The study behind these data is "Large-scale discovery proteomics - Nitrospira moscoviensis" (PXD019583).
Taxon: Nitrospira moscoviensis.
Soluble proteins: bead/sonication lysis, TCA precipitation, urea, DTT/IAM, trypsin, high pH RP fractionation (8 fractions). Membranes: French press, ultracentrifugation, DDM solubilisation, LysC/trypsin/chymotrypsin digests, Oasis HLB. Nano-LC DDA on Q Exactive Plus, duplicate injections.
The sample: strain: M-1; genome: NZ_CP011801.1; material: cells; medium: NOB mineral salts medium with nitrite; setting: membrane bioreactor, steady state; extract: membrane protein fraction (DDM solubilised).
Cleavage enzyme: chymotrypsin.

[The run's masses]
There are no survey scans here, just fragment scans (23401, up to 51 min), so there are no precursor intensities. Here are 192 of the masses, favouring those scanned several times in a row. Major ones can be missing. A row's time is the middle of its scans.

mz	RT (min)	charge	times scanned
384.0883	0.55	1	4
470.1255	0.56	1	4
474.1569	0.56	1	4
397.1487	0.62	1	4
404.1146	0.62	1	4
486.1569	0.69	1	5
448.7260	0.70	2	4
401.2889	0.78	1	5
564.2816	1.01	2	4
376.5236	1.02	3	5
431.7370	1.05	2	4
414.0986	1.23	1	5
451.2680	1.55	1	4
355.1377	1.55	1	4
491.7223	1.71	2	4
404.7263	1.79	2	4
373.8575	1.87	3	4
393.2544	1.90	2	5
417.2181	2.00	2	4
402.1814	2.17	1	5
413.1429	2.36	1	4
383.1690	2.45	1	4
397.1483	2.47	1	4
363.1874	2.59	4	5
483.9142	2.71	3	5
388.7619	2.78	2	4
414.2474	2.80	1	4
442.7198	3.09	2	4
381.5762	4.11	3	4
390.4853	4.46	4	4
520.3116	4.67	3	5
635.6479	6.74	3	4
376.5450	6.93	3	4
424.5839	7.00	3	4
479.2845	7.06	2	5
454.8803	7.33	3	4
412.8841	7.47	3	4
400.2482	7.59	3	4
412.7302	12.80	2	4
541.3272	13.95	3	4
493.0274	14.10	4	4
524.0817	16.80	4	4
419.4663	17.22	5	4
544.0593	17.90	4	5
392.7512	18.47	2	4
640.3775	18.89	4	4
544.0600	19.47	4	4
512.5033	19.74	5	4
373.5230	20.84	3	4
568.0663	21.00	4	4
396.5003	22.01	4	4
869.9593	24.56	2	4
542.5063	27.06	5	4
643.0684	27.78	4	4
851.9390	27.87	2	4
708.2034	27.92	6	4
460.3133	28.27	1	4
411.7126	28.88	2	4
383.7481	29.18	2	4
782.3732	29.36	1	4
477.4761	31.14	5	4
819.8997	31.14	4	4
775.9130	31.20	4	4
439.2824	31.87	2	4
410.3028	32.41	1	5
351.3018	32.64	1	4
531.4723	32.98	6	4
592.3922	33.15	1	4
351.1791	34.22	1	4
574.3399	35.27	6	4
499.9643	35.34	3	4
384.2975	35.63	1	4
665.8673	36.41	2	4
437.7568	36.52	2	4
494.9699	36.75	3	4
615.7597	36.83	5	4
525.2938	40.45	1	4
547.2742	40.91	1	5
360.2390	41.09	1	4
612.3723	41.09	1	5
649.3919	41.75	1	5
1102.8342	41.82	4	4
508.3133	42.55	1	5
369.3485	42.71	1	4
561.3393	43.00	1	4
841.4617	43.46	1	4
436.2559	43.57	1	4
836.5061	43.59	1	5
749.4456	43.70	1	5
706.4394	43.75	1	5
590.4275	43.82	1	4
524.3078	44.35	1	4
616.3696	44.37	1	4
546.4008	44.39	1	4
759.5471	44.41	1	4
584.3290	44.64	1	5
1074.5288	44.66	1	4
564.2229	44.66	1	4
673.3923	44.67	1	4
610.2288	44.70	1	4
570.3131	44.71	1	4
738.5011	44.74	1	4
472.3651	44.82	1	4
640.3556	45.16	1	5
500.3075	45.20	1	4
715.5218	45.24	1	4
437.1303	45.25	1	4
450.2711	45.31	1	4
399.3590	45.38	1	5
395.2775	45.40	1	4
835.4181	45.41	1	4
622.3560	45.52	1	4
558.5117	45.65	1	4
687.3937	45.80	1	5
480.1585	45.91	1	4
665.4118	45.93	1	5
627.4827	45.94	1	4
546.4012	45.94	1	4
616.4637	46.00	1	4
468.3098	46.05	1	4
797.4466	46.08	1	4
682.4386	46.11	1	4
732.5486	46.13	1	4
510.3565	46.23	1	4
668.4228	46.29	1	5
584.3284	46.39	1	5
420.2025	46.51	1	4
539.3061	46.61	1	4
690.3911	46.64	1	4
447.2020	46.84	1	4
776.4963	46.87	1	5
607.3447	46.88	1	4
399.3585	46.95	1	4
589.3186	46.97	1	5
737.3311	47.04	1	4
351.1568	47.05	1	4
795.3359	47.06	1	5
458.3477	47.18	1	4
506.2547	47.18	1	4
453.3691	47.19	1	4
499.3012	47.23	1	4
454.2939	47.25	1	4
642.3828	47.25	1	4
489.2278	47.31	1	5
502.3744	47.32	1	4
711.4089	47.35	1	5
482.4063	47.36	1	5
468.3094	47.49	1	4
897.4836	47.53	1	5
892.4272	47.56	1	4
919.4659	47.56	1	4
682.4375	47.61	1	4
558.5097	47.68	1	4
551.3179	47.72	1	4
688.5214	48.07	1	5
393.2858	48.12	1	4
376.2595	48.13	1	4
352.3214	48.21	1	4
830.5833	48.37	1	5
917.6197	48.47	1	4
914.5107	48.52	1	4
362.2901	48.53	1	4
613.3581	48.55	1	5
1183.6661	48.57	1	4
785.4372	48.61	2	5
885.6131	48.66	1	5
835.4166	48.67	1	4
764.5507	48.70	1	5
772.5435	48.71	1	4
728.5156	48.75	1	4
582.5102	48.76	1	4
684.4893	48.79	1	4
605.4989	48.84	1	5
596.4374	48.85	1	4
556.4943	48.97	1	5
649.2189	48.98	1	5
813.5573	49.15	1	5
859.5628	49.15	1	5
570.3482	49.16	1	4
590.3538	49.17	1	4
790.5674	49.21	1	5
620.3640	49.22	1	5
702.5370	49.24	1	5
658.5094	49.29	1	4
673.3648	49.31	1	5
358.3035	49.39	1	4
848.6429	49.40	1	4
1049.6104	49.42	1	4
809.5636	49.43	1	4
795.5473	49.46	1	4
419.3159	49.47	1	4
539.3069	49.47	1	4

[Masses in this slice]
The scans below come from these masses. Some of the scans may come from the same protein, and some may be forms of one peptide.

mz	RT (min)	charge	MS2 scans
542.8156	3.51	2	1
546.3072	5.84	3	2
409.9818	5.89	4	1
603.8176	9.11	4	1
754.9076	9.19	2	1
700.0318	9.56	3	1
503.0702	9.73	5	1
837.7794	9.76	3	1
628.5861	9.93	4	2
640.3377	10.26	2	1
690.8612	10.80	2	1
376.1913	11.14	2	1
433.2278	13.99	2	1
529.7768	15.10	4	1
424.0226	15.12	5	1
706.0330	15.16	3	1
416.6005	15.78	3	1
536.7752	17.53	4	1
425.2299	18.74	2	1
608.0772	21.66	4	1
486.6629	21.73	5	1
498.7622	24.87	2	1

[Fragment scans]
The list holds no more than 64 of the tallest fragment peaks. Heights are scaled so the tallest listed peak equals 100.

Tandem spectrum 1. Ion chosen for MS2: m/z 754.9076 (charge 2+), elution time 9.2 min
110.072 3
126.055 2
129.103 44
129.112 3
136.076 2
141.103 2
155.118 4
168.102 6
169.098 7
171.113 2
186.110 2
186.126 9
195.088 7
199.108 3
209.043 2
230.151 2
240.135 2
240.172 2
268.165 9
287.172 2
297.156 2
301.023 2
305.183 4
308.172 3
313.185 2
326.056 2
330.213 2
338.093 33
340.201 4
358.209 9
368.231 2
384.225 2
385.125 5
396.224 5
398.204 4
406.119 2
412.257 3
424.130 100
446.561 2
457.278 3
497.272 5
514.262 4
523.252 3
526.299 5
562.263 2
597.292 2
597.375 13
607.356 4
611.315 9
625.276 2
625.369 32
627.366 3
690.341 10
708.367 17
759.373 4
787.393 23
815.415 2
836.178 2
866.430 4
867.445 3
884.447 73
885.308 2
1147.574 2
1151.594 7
Marked peaks:
305.183	y3 +KSA
690.341	y8
787.393	y9 +P
884.447	y10 +P
1151.594	y13 +PAV
230.151	b2 +KT
287.172	b3 +G
358.209	b4 +A
526.299	b6 +PA
625.369	b7 +V
866.430	y10-H2O
340.201	b4-H2O
607.356	b7-H2O
330.213	a4
597.375	a7
240.135	int APA
268.165	int PAV
297.156	int GAPA
514.262	int PSGSGK
523.252	int PPPSGS
Candidate sequences:
#1 KTGAPAVPPPSGSGKSA | very high
From: Large ribosomal subunit protein bL17 (rplQ, A0A0K2GAN0)

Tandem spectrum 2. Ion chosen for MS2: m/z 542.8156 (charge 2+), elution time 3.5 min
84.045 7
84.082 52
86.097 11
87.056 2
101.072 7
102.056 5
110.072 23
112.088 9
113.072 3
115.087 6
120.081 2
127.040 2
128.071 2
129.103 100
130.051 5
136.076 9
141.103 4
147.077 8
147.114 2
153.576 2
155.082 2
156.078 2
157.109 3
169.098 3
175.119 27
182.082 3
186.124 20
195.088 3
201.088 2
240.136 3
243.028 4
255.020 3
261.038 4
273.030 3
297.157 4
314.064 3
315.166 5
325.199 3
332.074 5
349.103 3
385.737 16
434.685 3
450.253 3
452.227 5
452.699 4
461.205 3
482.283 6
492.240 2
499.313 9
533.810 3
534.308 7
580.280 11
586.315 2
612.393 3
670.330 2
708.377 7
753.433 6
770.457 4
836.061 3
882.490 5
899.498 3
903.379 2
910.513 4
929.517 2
Marked peaks:
175.119	y1 +R
499.313	y4 +PAR
612.393	y5 +L
770.457	y7 +GT
385.737	y7++
899.498	y8 +E
450.253	y8++
186.124	b2 +GK
315.166	b3 +E
586.315	b6 +GTL
910.513	b9 +PAR
157.109	y1-H2O
482.283	y4-NH3
753.433	y7-NH3
882.490	y8-NH3
169.098	b2-NH3
297.157	b3-H2O
533.810	precursor-H2O++
534.308	precursor-NH3++
325.199	int PAR
84.045	imm. E-H2O
84.082	imm. K-NH3
86.097	imm. L/I
102.056	imm. E
112.088	imm. R-NH3
Candidate sequences:
#1 GKEGTLPARR | very high
From: Large ribosomal subunit protein bL17 (rplQ, A0A0K2GAN0)

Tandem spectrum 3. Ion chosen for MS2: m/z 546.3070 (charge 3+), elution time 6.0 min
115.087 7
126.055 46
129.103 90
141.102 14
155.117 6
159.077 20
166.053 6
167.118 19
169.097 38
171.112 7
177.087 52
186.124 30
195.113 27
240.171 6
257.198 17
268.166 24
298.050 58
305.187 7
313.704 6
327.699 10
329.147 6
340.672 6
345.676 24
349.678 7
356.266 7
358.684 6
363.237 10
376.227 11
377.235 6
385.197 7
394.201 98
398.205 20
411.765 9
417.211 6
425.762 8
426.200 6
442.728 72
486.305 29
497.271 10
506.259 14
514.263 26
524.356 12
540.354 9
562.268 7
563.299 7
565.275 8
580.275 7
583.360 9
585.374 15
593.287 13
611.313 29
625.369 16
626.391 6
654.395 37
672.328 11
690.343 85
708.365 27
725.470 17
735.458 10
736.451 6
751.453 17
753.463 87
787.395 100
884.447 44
Relative to scan 1, the neutral mass is about 128.10 Da heavier. Shared peaks include scan 1's y8, y9 and y10. Moved by the same mass: that scan's b4 to 486.305 (b5 here), b6 to 654.395 (b7 here), b7 to 753.463 (b8 here).
Marked peaks:
177.087	y2 +SA
506.259	y6
593.287	y7 +S
690.343	y8 +P
345.676	y8++
787.395	y9 +P
394.201	y9++
884.447	y10 +P
442.728	y10++
257.198	b2 +KK
129.103	b2++
486.305	b5 +TGA
583.360	b6 +P
654.395	b7 +A
327.699	b7++
753.463	b8 +V
377.235	b8++
425.762	b9++ +P
159.077	y2-H2O
672.328	y8-H2O
385.197	y9-H2O++
240.171	b2-NH3
171.112	b3-NH3++
735.458	b8-H2O
725.470	a8
141.102	int AP-CO
167.118	int PP-CO
169.097	int AP
186.124	int GK
195.113	int PP
268.166	int PAV
329.147	int PSGS
426.200	int PPSGS
514.263	int PSGSGK
Candidate sequences:
#1 KKTGAPAVPPPSGSGKSA | very high
From: Large ribosomal subunit protein bL17 (rplQ, A0A0K2GAN0)

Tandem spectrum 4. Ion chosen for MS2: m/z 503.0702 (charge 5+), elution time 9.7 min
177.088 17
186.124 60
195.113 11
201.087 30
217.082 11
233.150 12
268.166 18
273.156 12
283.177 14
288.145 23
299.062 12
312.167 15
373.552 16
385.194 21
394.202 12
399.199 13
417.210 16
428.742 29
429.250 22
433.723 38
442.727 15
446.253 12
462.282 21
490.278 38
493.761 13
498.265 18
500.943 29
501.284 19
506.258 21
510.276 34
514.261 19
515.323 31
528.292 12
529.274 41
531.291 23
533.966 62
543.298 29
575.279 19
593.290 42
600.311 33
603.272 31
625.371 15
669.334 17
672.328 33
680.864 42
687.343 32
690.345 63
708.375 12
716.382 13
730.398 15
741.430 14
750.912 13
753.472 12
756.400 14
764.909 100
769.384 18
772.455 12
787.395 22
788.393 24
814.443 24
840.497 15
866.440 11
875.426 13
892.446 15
Against scan 3, this peptide measures about 874.42 Da heavier. Recurring here: that scan's y2, y6, y7, y8, y9, y9++ and y10++. Shifted by that mass, divided by the ion's charge: that scan's b7++ to 764.909 (b16++ here), b8++ to 814.443 (b17++ here).
Marked peaks:
177.088	y2 +SA
506.258	y6
593.290	y7 +S
690.345	y8 +P
787.395	y9 +P
394.202	y9++
442.727	y10++ +P
529.274	b5
600.311	b6 +A
687.343	b7 +S
788.393	b8 +T
875.426	b9 +S
680.864	b14++
764.909	b16++ +PA
510.276	b16+++
814.443	b17++ +V
543.298	b17+++
575.279	y7-H2O
288.145	y7-H2O++
672.328	y8-H2O
769.384	y9-H2O
385.194	y9-H2O++
866.440	y10-H2O
433.723	y10-H2O++
669.334	b7-H2O
756.400	b16-NH3++
186.124	int GK
195.113	int PP
268.166	int PAV
273.156	int SGK
514.261	int PSGSGK
Candidate sequences:
#1 VSRADASTSKKTGAPAVPPPSGSGKSA | very high
From: Large ribosomal subunit protein bL17 (rplQ, A0A0K2GAN0)

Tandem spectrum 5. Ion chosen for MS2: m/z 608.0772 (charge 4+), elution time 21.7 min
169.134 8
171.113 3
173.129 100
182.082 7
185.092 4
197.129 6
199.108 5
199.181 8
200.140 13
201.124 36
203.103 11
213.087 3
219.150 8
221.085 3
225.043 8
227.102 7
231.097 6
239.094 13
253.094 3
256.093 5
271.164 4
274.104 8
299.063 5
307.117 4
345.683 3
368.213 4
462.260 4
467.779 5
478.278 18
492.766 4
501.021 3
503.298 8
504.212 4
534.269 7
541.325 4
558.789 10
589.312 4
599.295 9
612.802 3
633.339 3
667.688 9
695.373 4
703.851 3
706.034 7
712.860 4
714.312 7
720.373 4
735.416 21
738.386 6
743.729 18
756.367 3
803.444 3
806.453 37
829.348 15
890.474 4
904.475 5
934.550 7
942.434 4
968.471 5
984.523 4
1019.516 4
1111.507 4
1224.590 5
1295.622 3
Marked peaks:
478.278	y4
735.416	y6 +KE
368.213	y6++
806.453	y7 +A
934.550	y8 +K
467.779	y8++
503.298	y9++ +A
667.688	y17+++
706.034	y18+++ +D
743.729	y19+++ +L
201.124	b2 +SL
712.860	b12++
589.312	y5-H2O
703.851	b12-H2O++
173.129	a2
185.092	int TT-H2O
200.140	int AK
203.103	int TT
213.087	int ET-H2O
231.097	int ET
253.094	int DH
Candidate sequences:
#1 SLLDHERIETTEAKAKEVRGF | high
From: Large ribosomal subunit protein bL17 (rplQ, A0A0K2GAN0)

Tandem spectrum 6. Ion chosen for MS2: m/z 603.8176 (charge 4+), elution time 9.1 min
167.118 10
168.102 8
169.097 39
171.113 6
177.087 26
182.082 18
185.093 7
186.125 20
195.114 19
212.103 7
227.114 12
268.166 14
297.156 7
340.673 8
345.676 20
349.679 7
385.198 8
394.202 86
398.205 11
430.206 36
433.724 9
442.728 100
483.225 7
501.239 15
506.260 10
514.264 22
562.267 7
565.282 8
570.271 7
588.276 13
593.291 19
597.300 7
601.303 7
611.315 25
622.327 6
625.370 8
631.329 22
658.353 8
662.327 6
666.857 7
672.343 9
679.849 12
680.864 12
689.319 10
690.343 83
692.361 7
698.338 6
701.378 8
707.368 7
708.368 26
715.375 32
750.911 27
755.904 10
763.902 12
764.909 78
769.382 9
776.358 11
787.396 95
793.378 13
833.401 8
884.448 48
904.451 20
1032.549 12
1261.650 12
Against scan 4, this peptide measures about 99.07 Da lighter. Shared peaks include that scan's y2, y6, y7, y8, y9, y9++ and y10++. Moved by the same mass: scan 4's b5 to 430.206 (b4 here), b6 to 501.239 (b5 here), b7 to 588.276 (b6 here), b8 to 689.319 (b7 here), b9 to 776.358 (b8 here).
Marked peaks:
177.087	y2 +SA
506.260	y6
593.291	y7 +S
690.343	y8 +P
345.676	y8++
787.396	y9 +P
394.202	y9++
884.448	y10 +P
442.728	y10++
430.206	b4
501.239	b5 +A
588.276	b6 +S
689.319	b7 +T
776.358	b8 +S
904.451	b9 +K
1032.549	b10 +K
1261.650	b13 +TGA
631.329	b13++
715.375	b15++ +PA
764.909	b16++ +V
769.382	y9-H2O
385.198	y9-H2O++
433.724	y10-H2O++
227.114	b2-NH3
622.327	b13-H2O++
755.904	b16-H2O++
167.118	int PP-CO
169.097	int AP
171.113	int AV
185.093	int PS
186.125	int GK
195.114	int PP
268.166	int PAV
297.156	int GAPA
514.264	int PSGSGK
Candidate sequences:
#1 SRADASTSKKTGAPAVPPPSGSGKSA | very high
From: Large ribosomal subunit protein bL17 (rplQ, A0A0K2GAN0)

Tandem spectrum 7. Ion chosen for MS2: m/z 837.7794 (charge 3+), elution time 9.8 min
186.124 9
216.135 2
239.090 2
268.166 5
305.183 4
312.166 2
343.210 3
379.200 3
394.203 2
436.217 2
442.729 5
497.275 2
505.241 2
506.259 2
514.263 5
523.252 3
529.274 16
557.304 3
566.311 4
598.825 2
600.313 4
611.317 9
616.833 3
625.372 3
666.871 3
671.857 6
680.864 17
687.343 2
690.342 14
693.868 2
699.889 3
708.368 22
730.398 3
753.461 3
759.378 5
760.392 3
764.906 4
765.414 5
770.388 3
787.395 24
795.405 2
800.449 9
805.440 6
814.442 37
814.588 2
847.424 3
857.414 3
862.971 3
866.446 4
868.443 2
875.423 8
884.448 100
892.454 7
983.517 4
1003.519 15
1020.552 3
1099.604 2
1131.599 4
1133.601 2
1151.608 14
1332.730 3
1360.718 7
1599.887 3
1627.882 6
The same neutral mass as scan 4, at another charge and at about the same time. Recurring here: scan 4's b14++, b16++, b17++, y6, y8, y9, y9++ and y10++.
Marked peaks:
305.183	y3 +KSA
506.259	y6 +GSG
690.342	y8 +PS
787.395	y9 +P
394.203	y9++
884.448	y10 +P
442.729	y10++
983.517	y11 +V
1151.608	y13 +PA
343.210	b3 +VSR
529.274	b5 +AD
600.313	b6 +A
687.343	b7 +S
875.423	b9 +TS
1003.519	b10 +K
566.311	b11++ +K
616.833	b12++ +T
1360.718	b14 +GA
680.864	b14++
764.906	b16++ +PA
1627.882	b17 +V
814.442	b17++
862.971	b18++ +P
866.446	y10-H2O
1133.601	y13-H2O
857.414	b9-H2O
557.304	b11-H2O++
671.857	b14-H2O++
805.440	b17-H2O++
847.424	a9
1332.730	a14
1599.887	a17
186.124	int GK
216.135	int SK
268.166	int PAV
379.200	int PPPS
436.217	int PPPSG
514.263	int PSGSGK
523.252	int PPPSGS
765.414	b16++ isotope
Candidate sequences:
#1 VSRADASTSKKTGAPAVPPPSGSGKSA | very high
From: Large ribosomal subunit protein bL17 (rplQ, A0A0K2GAN0)

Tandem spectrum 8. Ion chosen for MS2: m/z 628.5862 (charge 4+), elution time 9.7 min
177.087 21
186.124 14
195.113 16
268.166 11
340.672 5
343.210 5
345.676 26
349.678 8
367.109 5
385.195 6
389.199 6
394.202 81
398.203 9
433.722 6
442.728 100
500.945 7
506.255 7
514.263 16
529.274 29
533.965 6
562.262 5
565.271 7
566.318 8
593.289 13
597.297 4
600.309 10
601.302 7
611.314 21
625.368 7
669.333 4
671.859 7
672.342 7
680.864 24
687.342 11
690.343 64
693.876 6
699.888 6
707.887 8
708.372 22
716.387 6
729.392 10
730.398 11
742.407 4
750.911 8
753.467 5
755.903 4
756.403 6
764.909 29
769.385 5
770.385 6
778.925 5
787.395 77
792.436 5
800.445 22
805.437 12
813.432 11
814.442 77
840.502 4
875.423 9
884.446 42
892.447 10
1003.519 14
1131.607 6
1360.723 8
Same neutral mass as scan 7, in a different charge state and at about the same time. Recurring here: scan 7's b16++, b17++, y6, y8, y9, y9++, y10 and y10++.
Marked peaks:
177.087	y2 +SA
506.255	y6
593.289	y7 +S
690.343	y8 +P
345.676	y8++
787.395	y9 +P
394.202	y9++
884.446	y10 +P
442.728	y10++
343.210	b3 +VSR
529.274	b5 +AD
600.309	b6 +A
687.342	b7 +S
875.423	b9 +TS
1003.519	b10 +K
1131.607	b11 +K
1360.723	b14 +TGA
680.864	b14++
729.392	b15++ +P
764.909	b16++ +A
814.442	b17++ +V
769.385	y9-H2O
385.195	y9-H2O++
433.722	y10-H2O++
669.333	b7-H2O
770.385	b8-H2O
671.859	b14-H2O++
755.903	b16-H2O++
805.437	b17-H2O++
186.124	int GK
195.113	int PP
268.166	int PAV
514.263	int PSGSGK
756.403	b16-H2O++ isotope
Candidate sequences:
#1 VSRADASTSKKTGAPAVPPPSGSGKSA | very high
From: Large ribosomal subunit protein bL17 (rplQ, A0A0K2GAN0)

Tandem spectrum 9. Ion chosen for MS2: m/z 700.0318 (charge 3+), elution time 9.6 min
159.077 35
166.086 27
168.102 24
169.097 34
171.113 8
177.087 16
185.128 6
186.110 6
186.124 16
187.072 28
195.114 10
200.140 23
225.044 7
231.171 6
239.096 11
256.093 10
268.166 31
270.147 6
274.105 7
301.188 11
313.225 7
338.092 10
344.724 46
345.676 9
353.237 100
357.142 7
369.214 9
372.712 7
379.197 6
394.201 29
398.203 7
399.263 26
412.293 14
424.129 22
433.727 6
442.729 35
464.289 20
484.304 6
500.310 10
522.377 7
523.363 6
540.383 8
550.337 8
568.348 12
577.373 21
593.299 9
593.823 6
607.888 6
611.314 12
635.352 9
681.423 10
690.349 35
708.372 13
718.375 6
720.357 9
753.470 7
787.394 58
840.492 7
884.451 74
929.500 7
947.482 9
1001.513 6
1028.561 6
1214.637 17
Relative to scan 6, the neutral mass is about 314.17 Da lighter. Recurring here: scan 6's y2, y7, y8, y8++, y9, y9++, y10 and y10++. Shifted by that mass: scan 6's b5 to 187.072 (b2 here), b6 to 274.105 (b3 here), b10 to 718.375 (b7 here), b13 to 947.482 (b10 here).
Marked peaks:
177.087	y2 +SA
593.299	y7
690.349	y8 +P
345.676	y8++
787.394	y9 +P
394.201	y9++
884.451	y10 +P
442.729	y10++
187.072	b2 +DA
274.105	b3 +S
718.375	b7
947.482	b10 +TGA
1214.637	b13 +PAV
433.727	y10-H2O++
256.093	b3-H2O
357.142	b4-H2O
159.077	a2
268.166	int PAV
379.197	int PPPS
Candidate sequences:
#1 DASTSKKTGAPAVPPPSGSGKSA | high
From: Large ribosomal subunit protein bL17 (rplQ, A0A0K2GAN0)

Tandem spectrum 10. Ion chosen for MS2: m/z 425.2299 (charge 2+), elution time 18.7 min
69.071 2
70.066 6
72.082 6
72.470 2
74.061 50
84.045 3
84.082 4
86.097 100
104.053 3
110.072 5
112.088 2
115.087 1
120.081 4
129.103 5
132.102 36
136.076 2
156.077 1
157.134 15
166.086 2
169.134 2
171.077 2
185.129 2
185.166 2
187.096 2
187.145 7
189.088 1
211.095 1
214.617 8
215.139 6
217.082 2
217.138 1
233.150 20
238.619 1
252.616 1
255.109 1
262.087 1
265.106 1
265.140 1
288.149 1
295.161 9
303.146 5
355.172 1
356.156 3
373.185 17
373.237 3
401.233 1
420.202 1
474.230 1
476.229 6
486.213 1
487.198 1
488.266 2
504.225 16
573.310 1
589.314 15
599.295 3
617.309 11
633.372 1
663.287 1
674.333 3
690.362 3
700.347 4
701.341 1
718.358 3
Marked peaks:
132.102	y1 +L
233.150	y2 +T
633.372	y5 +RMI
217.082	b2 +TD
373.185	b3 +R
504.225	b4 +M
252.616	b4++
617.309	b5 +I
718.358	b6 +T
215.139	y2-H2O
355.172	b3-H2O
356.156	b3-NH3
486.213	b4-H2O
487.198	b4-NH3
599.295	b5-H2O
700.347	b6-H2O
74.061	a1
189.088	a2
476.229	a4
589.314	a5
690.362	a6
288.149	int RM
401.233	int RMI
86.097	imm. L/I
104.053	imm. M
112.088	imm. R-NH3
Candidate sequences:
#1 TDRMITL | moderate
From: Large ribosomal subunit protein bL17 (rplQ, A0A0K2GAN0), if the peptide is right

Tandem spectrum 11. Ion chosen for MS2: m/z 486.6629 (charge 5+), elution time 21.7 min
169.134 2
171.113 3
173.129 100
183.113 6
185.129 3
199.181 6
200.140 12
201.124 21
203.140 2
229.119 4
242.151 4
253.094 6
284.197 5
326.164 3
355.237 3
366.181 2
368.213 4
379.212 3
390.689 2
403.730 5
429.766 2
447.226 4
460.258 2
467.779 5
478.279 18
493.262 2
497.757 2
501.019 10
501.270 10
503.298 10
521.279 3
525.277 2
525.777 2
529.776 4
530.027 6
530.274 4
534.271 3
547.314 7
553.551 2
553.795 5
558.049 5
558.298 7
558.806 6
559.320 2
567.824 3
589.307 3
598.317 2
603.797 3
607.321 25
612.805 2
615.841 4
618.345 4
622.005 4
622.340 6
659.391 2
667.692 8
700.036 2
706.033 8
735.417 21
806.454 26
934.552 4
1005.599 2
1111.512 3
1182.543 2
Same neutral mass as scan 5, in a different charge state and at about the same time. Shared peaks include scan 5's y6, y6++, y7, y8, y8++, y9++, y17+++ and y18+++.
Marked peaks:
379.212	y3 +RGF
478.279	y4 +V
607.321	y5 +E
735.417	y6 +K
368.213	y6++
806.454	y7 +A
403.730	y7++
934.552	y8 +K
467.779	y8++
503.298	y9++ +A
567.824	y10++ +E
618.345	y11++ +T
622.005	y16+++
667.692	y17+++ +H
706.033	y18+++ +D
201.124	b2 +SL
589.307	y5-H2O
183.113	b2-H2O
173.129	a2
200.140	int AK
229.119	int LD
253.094	int DH
366.181	int LDH
622.340	y16+++ isotope
Candidate sequences:
#1 SLLDHERIETTEAKAKEVRGF | very high
From: Large ribosomal subunit protein bL17 (rplQ, A0A0K2GAN0)

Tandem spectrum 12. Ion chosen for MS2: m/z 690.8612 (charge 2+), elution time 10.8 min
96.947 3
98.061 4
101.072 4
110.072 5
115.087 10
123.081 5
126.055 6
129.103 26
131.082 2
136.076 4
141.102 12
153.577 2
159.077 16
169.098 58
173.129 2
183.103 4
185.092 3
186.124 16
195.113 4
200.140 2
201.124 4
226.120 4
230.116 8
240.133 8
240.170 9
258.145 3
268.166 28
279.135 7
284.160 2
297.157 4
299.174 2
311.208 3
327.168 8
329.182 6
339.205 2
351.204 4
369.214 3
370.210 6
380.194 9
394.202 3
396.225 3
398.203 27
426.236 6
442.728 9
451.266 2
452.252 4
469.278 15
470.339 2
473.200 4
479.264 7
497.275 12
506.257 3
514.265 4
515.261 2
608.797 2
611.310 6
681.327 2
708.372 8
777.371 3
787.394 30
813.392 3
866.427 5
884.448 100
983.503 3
Compared with scan 1, the neutral mass is about 128.09 Da lighter. Shared peaks include that scan's y9 and y10. Shifted by that mass: scan 1's b3 to 159.077 (b2 here), b4 to 230.116 (b3 here), b6 to 398.203 (b5 here), b7 to 497.275 (b6 here).
Marked peaks:
506.257	y6
787.394	y9 +PPS
394.202	y9++
884.448	y10 +P
442.728	y10++
983.503	y11 +V
159.077	b2 +TG
230.116	b3 +A
327.168	b4 +P
398.203	b5 +A
497.275	b6 +V
866.427	y10-H2O
380.194	b5-H2O
479.264	b6-H2O
131.082	a2
299.174	a4
370.210	a5
469.278	a6
141.102	int AP-CO
169.098	int AP
185.092	int PS
186.124	int GK
195.113	int PP
226.120	int GAP
240.133	int APA
268.166	int PAV
297.157	int GAPA
339.205	int APAV
514.265	int PSGSGK
Candidate sequences:
#1 TGAPAVPPPSGSGKSA | high
From: Large ribosomal subunit protein bL17 (rplQ, A0A0K2GAN0)

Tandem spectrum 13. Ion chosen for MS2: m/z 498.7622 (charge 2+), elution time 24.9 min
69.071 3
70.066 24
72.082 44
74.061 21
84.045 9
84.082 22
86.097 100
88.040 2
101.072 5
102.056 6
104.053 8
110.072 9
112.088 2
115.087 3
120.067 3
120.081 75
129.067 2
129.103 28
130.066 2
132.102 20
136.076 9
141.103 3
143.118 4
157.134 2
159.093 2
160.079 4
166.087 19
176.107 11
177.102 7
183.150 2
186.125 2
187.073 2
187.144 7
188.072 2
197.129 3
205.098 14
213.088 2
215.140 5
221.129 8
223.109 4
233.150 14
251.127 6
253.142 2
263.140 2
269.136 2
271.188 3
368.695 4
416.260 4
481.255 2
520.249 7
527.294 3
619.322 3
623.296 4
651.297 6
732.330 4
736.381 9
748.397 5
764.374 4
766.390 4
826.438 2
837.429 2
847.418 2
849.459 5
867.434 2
Marked peaks:
132.102	y1 +L
233.150	y2 +T
748.397	y6
849.459	y7 +T
520.249	b4
651.297	b5 +M
764.374	b6 +I
215.140	y2-H2O
847.418	b7-H2O
221.129	a2
623.296	a5
736.381	a6
74.061	imm. T
86.097	imm. L/I
88.040	imm. D
104.053	imm. M
112.088	imm. R-NH3
120.081	imm. F
Candidate sequences:
#1 FTDRMITL | high
From: Large ribosomal subunit protein bL17 (rplQ, A0A0K2GAN0)

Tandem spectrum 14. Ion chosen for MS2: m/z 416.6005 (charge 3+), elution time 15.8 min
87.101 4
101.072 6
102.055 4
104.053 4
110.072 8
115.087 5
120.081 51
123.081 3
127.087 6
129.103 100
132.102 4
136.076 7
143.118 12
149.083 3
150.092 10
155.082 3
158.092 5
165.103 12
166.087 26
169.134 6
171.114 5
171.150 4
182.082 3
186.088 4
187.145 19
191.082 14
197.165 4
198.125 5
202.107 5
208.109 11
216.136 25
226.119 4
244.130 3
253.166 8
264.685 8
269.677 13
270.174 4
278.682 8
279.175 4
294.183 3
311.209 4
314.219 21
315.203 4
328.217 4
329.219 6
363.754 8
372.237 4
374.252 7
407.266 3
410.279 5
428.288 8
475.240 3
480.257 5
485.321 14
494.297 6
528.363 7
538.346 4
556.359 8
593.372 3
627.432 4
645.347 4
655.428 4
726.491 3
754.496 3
Marked peaks:
166.087	y1 +F
407.266	y3 +KL
494.297	y4 +S
593.372	y5 +V
485.321	b4
556.359	b5 +A
278.682	b5++
655.428	b6 +V
328.217	b6++
754.496	b7 +V
253.166	b2-NH3
127.087	b2-NH3++
538.346	b5-H2O
269.677	b5-H2O++
528.363	a5
627.432	a6
311.209	int SKL-H2O
315.203	int VSK
329.219	int SKL
372.237	int RSK
428.288	int VSKL
120.081	imm. F
Candidate sequences:
#1 LRSKAVVSKLF | very high
From: Large ribosomal subunit protein bL17 (rplQ, A0A0K2GAN0)

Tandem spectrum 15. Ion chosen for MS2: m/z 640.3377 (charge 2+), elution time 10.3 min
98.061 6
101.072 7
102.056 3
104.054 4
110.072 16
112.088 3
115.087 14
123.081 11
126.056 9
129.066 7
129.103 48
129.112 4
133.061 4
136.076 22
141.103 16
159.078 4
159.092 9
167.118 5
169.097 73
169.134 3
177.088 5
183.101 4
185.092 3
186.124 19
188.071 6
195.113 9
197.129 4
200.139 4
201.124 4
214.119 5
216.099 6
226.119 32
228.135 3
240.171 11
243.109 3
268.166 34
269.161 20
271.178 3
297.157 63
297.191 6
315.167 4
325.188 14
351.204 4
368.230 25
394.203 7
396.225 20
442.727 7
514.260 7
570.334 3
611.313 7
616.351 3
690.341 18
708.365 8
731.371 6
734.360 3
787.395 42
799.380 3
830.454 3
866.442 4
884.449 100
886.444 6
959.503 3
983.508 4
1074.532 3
Against scan 12, this peptide measures about 101.05 Da lighter. Shared peaks include scan 12's y9, y9++, y10, y10++ and y11. Shifted by that mass: scan 12's b3 to 129.066 (b2 here), b4 to 226.119 (b3 here), b5 to 297.157 (b4 here), b6 to 396.225 (b5 here).
Marked peaks:
177.088	y2 +SA
690.341	y8
787.395	y9 +P
394.203	y9++
884.449	y10 +P
442.727	y10++
983.508	y11 +V
129.066	b2 +GA
226.119	b3 +P
297.157	b4 +A
396.225	b5 +V
159.078	y2-H2O
866.442	y10-H2O
101.072	a2
269.161	a4
368.230	a5
268.166	int PAV
514.260	int PSGSGK
Candidate sequences:
#1 GAPAVPPPSGSGKSA | very high
From: Large ribosomal subunit protein bL17 (rplQ, A0A0K2GAN0)

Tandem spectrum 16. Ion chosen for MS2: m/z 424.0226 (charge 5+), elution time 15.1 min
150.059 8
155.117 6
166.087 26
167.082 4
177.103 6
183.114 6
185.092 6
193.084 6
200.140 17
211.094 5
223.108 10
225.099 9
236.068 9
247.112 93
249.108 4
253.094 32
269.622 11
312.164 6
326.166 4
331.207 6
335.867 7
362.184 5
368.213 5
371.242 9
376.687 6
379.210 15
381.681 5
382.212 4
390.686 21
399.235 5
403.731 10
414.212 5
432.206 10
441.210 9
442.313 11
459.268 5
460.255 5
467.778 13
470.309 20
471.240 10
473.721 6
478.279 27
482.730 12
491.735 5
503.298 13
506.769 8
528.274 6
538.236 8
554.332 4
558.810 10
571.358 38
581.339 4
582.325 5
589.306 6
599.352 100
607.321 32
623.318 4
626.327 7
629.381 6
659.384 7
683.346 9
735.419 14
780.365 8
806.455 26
Compared with scan 11, this peptide measures about 313.20 Da lighter. The peaks in common include scan 11's y4, y5, y6, y6++, y7, y7++, y8++ and y9++.
Marked peaks:
166.087	y1 +F
223.108	y2 +G
379.210	y3 +R
478.279	y4 +V
607.321	y5 +E
735.419	y6 +K
368.213	y6++
806.455	y7 +A
403.731	y7++
467.778	y8++ +K
503.298	y9++ +A
335.867	y9+++
253.094	b2 +DH
538.236	b4 +ER
269.622	b4++
326.166	b5++ +I
780.365	b6 +E
390.686	b6++
441.210	b7++ +T
491.735	b8++ +T
362.184	y3-NH3
589.306	y5-H2O
459.268	y8-NH3++
558.810	y10-H2O++
381.681	b6-H2O++
432.206	b7-H2O++
482.730	b8-H2O++
225.099	a2
200.140	int AK
399.235	int ERI
Candidate sequences:
#1 DHERIETTEAKAKEVRGF | very high
From: Large ribosomal subunit protein bL17 (rplQ, A0A0K2GAN0)

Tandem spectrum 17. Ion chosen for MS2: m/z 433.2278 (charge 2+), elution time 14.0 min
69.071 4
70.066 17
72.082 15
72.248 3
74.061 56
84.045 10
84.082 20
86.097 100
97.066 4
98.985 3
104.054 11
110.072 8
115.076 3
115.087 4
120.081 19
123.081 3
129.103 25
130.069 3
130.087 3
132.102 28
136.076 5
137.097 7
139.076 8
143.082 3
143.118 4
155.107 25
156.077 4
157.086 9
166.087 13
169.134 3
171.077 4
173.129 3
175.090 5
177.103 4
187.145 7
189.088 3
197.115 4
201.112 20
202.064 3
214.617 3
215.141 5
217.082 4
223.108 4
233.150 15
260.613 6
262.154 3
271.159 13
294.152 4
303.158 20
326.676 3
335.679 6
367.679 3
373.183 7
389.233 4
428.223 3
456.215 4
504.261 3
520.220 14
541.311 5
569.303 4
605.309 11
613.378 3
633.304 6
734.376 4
Against scan 13, this peptide measures about 131.07 Da lighter. Shared peaks include that scan's y1 and y2. Moved by the same mass: scan 13's b5 to 520.220 (b4 here), b6 to 633.304 (b5 here).
Marked peaks:
132.102	y1 +L
233.150	y2 +T
217.082	b2 +TD
373.183	b3 +R
520.220	b4 +M(ox)
260.613	b4++
633.304	b5 +I
367.679	b6++ +T
215.141	y2-H2O
569.303	b5-CH4SO
74.061	a1
189.088	a2
605.309	a5
86.097	imm. L/I
104.054	imm. M
Candidate sequences:
#1 TDRM(ox)ITL | moderate
From: Large ribosomal subunit protein bL17 (rplQ, A0A0K2GAN0), if the peptide is right

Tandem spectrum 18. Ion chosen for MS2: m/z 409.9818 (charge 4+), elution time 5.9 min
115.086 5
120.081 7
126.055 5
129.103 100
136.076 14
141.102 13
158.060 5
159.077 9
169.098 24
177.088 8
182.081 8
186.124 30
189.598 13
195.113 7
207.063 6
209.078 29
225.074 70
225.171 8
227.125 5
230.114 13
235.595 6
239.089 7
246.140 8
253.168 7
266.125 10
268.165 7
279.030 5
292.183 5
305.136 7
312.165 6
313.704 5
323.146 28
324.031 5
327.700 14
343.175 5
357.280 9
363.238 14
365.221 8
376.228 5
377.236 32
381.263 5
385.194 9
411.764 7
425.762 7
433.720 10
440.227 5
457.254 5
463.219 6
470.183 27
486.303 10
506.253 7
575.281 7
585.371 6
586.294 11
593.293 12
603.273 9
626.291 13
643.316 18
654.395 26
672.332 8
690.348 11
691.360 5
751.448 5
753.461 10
Same neutral mass as scan 3, at another charge and at about the same time. Shared peaks include that scan's b7++, b8, b8++, b9++, y2, y6, y7 and y8.
Marked peaks:
177.088	y2 +SA
506.253	y6
593.293	y7 +S
690.348	y8 +P
129.103	b2++ +KK
486.303	b5 +TGA
292.183	b6++ +P
654.395	b7 +A
327.700	b7++
753.461	b8 +V
377.236	b8++
425.762	b9++ +P
159.077	y2-H2O
575.281	y7-H2O
672.332	y8-H2O
385.194	y9-H2O++
433.720	y10-H2O++
230.114	int TGA
268.165	int PAV
365.221	int PAVP
Candidate sequences:
#1 KKTGAPAVPPPSGSGKSA | very high
From: Large ribosomal subunit protein bL17 (rplQ, A0A0K2GAN0)

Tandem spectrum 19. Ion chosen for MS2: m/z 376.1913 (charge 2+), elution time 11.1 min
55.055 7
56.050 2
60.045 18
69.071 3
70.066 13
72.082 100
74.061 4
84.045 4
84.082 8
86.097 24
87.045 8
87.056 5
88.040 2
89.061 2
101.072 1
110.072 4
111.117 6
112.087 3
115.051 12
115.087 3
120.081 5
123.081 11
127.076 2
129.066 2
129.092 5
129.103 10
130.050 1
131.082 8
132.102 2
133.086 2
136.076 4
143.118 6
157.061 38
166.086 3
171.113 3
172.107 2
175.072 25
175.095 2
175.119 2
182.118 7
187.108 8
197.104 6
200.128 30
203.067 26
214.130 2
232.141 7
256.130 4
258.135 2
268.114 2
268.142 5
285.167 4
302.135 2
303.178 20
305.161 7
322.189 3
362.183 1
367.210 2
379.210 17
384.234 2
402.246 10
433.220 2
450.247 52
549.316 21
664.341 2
Marked peaks:
166.086	y1 +F
322.189	y2 +R
379.210	y3 +G
450.247	y4 +A
549.316	y5 +V
664.341	y6 +D
203.067	b2 +SD
302.135	b3 +V
305.161	y2-NH3
362.183	y3-NH3
433.220	y4-NH3
60.045	a1
175.072	a2
101.072	int AG-CO
129.066	int AG
143.118	int VA-CO
171.113	int VA
214.130	int GR
285.167	int AGR
384.234	int VAGR
72.082	imm. V
88.040	imm. D
112.087	imm. R-NH3
120.081	imm. F
Candidate sequences:
#1 SDVAGRF | very high
From: Large ribosomal subunit protein bL17 (rplQ, A0A0K2GAN0)

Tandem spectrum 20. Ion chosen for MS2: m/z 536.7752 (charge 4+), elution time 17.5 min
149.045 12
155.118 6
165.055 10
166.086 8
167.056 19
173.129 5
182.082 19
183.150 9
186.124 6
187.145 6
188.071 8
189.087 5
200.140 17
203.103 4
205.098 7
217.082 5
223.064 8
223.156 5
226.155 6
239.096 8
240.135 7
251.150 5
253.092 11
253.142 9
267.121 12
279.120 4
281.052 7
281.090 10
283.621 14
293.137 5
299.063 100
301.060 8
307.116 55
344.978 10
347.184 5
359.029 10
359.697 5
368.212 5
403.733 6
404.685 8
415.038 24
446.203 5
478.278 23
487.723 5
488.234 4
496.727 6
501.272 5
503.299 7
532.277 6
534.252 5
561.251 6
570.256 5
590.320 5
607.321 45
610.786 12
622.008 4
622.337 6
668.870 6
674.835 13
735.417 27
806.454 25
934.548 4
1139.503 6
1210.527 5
Against scan 16, the neutral mass is about 28.00 Da heavier. Shared peaks include scan 16's y1, y4, y5, y6, y6++, y7, y7++ and y9++. Shifted by that mass, divided by the ion's charge: scan 16's b2 to 281.090, b4++ to 283.621, b6++ to 404.685.
Marked peaks:
166.086	y1 +F
478.278	y4 +VRG
607.321	y5 +E
735.417	y6 +K
368.212	y6++
806.454	y7 +A
403.733	y7++
934.548	y8 +K
503.299	y9++ +A
668.870	y12++ +TTE
622.008	y16+++
281.090	b2 +(fo)-DH
283.621	b4++ +ER
404.685	b6++ +IE
1139.503	b9 +TTE
570.256	b9++
1210.527	b10 +A
205.098	y2-H2O
359.697	y6-NH3++
446.203	b7-H2O++
496.727	b8-H2O++
561.251	b9-H2O++
253.092	a2
532.277	precursor-H2O++++
622.337	y16+++ isotope
Candidate sequences:
#1 (fo)-DHERIETTEAKAKEVRGF | high
From: Large ribosomal subunit protein bL17 (rplQ, A0A0K2GAN0)

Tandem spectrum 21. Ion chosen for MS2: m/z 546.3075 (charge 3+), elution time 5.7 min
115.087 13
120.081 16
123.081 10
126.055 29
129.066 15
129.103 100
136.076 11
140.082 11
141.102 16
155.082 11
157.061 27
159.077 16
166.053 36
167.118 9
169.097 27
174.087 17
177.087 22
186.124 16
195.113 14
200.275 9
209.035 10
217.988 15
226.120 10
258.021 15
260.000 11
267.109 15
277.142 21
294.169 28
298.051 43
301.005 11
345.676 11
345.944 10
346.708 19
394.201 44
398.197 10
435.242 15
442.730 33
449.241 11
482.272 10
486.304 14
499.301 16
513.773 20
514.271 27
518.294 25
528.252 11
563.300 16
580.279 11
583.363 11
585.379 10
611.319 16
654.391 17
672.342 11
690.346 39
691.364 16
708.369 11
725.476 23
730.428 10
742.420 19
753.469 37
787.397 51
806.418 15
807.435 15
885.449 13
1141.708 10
Same precursor as scan 3 and at about the same time. Recurring here: scan 3's b7, b8, y2, y8, y8++, y9, y9++ and y10++.
Marked peaks:
177.087	y2 +SA
449.241	y5 +SGK
690.346	y8 +PSG
345.676	y8++
787.397	y9 +P
394.201	y9++
442.730	y10++ +P
129.103	b2++ +KK
486.304	b5 +TGA
583.363	b6 +P
654.391	b7 +A
753.469	b8 +V
159.077	y2-H2O
672.342	y8-H2O
226.120	int GAP
Candidate sequences:
#1 KKTGAPAVPPPSGSGKSA | very high
From: Large ribosomal subunit protein bL17 (rplQ, A0A0K2GAN0)

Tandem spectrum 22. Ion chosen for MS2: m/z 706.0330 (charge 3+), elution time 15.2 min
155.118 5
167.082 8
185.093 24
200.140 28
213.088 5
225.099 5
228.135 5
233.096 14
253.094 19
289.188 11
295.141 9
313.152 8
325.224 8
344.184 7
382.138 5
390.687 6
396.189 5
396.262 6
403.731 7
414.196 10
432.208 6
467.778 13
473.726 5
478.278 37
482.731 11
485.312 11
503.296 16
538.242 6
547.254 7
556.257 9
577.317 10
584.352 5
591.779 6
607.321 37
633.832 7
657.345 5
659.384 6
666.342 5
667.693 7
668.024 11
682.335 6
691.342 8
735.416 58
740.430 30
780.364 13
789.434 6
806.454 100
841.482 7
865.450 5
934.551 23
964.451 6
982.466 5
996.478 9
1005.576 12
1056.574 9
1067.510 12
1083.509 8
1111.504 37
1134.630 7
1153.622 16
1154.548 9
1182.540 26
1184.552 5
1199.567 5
The same neutral mass as scan 16, in a different charge state and at about the same time. Recurring here: that scan's b6++, y4, y5, y6, y7, y7++, y8++ and y9++.
Marked peaks:
478.278	y4
607.321	y5 +E
735.416	y6 +K
806.454	y7 +A
403.731	y7++
934.551	y8 +K
467.778	y8++
1005.576	y9 +A
503.296	y9++
1134.630	y10 +E
667.693	y17+++
253.094	b2 +DH
382.138	b3 +E
538.242	b4 +R
780.364	b6 +IE
390.687	b6++
982.466	b8 +TT
1111.504	b9 +E
556.257	b9++
1182.540	b10 +A
591.779	b10++
691.342	b12++ +KA
789.434	y7-NH3
432.208	b7-H2O++
964.451	b8-H2O
482.731	b8-H2O++
547.254	b9-H2O++
682.335	b12-H2O++
225.099	a2
1083.509	a9
1154.548	a10
200.140	int AK
344.184	int IET
668.024	y17+++ isotope
Candidate sequences:
#1 DHERIETTEAKAKEVRGF | very high
From: Large ribosomal subunit protein bL17 (rplQ, A0A0K2GAN0)

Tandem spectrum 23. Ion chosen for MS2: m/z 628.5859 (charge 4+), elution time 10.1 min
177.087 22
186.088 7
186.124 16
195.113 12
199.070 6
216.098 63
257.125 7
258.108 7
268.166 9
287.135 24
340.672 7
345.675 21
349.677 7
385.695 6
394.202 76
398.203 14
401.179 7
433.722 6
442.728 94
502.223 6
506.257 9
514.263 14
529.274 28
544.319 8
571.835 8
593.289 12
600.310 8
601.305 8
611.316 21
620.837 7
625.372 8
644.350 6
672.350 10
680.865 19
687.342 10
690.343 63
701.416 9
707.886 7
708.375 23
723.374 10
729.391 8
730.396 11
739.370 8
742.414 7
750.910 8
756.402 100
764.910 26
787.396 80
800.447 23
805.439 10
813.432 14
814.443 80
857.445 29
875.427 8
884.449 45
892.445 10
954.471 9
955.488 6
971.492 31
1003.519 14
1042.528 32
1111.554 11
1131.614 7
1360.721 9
The same neutral mass as scan 4, in a different charge state and at about the same time. Shared peaks include that scan's b17++, y2, y6, y7, y8, y9, y9++ and y10++.
Marked peaks:
177.087	y2 +SA
506.257	y6
593.289	y7 +S
690.343	y8 +P
345.675	y8++
787.396	y9 +P
394.202	y9++
884.449	y10 +P
442.728	y10++
529.274	b5
600.310	b6 +A
687.342	b7 +S
875.427	b9 +TS
1003.519	b10 +K
1131.614	b11 +K
1360.721	b14 +TGA
680.865	b14++
729.391	b15++ +P
764.910	b16++ +A
814.443	b17++ +V
433.722	y10-H2O++
385.695	b8-H2O++
672.350	b14-NH3++
756.402	b16-NH3++
805.439	b17-H2O++
186.124	int GK
195.113	int PP
258.108	int ADA
268.166	int PAV
514.263	int PSGSGK
Candidate sequences:
#1 VSRADASTSKKTGAPAVPPPSGSGKSA | very high
From: Large ribosomal subunit protein bL17 (rplQ, A0A0K2GAN0)

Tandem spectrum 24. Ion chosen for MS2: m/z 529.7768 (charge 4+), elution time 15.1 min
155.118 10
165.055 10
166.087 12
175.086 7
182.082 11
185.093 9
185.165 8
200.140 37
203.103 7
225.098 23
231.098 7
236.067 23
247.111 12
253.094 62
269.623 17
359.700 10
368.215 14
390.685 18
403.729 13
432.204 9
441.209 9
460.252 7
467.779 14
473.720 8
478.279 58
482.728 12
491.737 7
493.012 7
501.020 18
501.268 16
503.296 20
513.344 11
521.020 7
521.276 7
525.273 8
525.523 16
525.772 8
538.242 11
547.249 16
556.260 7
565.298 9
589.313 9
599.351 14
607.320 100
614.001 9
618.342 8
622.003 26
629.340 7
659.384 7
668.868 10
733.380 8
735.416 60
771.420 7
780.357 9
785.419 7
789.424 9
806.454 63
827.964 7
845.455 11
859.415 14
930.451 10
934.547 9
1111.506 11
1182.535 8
Same neutral mass as scan 22, at another charge and at about the same time. Recurring here: that scan's y4, y5, y6, y7, y7++, y8, y8++ and y9++.
Marked peaks:
166.087	y1 +F
478.279	y4 +VRG
607.320	y5 +E
735.416	y6 +K
368.215	y6++
806.454	y7 +A
403.729	y7++
934.547	y8 +K
467.779	y8++
503.296	y9++ +A
618.342	y11++ +TE
668.868	y12++ +T
733.380	y13++ +E
622.003	y16+++ +ERI
501.020	y17++++ +H
253.094	b2 +DH
538.242	b4 +ER
269.623	b4++
780.357	b6 +IE
390.685	b6++
441.209	b7++ +T
491.737	b8++ +T
1111.506	b9 +E
556.260	b9++
1182.535	b10 +A
589.313	y5-H2O
359.700	y6-NH3++
789.424	y7-NH3
432.204	b7-H2O++
482.728	b8-H2O++
547.249	b9-H2O++
225.098	a2
525.273	precursor-H2O++++
525.523	precursor-NH3++++
185.093	int TT-H2O
200.140	int AK
203.103	int TT
231.098	int ET
501.268	y17++++ isotope
525.772	precursor-NH3++++ isotope
Candidate sequences:
#1 DHERIETTEAKAKEVRGF | very high
From: Large ribosomal subunit protein bL17 (rplQ, A0A0K2GAN0)

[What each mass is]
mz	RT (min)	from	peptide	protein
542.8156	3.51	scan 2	GKEGTLPARR	rplQ
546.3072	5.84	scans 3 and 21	KKTGAPAVPPPSGSGKSA	rplQ
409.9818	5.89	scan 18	KKTGAPAVPPPSGSGKSA	rplQ
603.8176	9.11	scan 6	SRADASTSKKTGAPAVPPPSGSGKSA	rplQ
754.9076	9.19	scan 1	KTGAPAVPPPSGSGKSA	rplQ
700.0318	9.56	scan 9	DASTSKKTGAPAVPPPSGSGKSA	rplQ
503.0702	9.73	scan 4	VSRADASTSKKTGAPAVPPPSGSGKSA	rplQ
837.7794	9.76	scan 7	VSRADASTSKKTGAPAVPPPSGSGKSA	rplQ
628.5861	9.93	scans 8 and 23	VSRADASTSKKTGAPAVPPPSGSGKSA	rplQ
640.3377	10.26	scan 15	GAPAVPPPSGSGKSA	rplQ
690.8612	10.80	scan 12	TGAPAVPPPSGSGKSA	rplQ
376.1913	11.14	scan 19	SDVAGRF	rplQ
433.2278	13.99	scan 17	TDRM(ox)ITL (uncertain)	rplQ, if the peptide is right
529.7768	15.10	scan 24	DHERIETTEAKAKEVRGF	rplQ
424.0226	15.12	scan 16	DHERIETTEAKAKEVRGF	rplQ
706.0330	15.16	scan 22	DHERIETTEAKAKEVRGF	rplQ
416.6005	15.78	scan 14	LRSKAVVSKLF	rplQ
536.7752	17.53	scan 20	(fo)-DHERIETTEAKAKEVRGF	rplQ
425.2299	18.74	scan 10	TDRMITL (uncertain)	rplQ, if the peptide is right
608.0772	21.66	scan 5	SLLDHERIETTEAKAKEVRGF	rplQ
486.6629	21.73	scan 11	SLLDHERIETTEAKAKEVRGF	rplQ
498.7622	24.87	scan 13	FTDRMITL	rplQ

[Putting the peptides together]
- Scans 1, 2, 3, 4, 5, 6, 7, 8, 9, 11, 12, 13, 14, 15, 16, 18, 19, 20, 21, 22, 23 and 24: 13 peptides of Large ribosomal subunit protein bL17 (rplQ, A0A0K2GAN0). These scans cover residues 27-64, 70-87 and 116-142 of its 142 residues. Scans 10 and 17 may belong here too.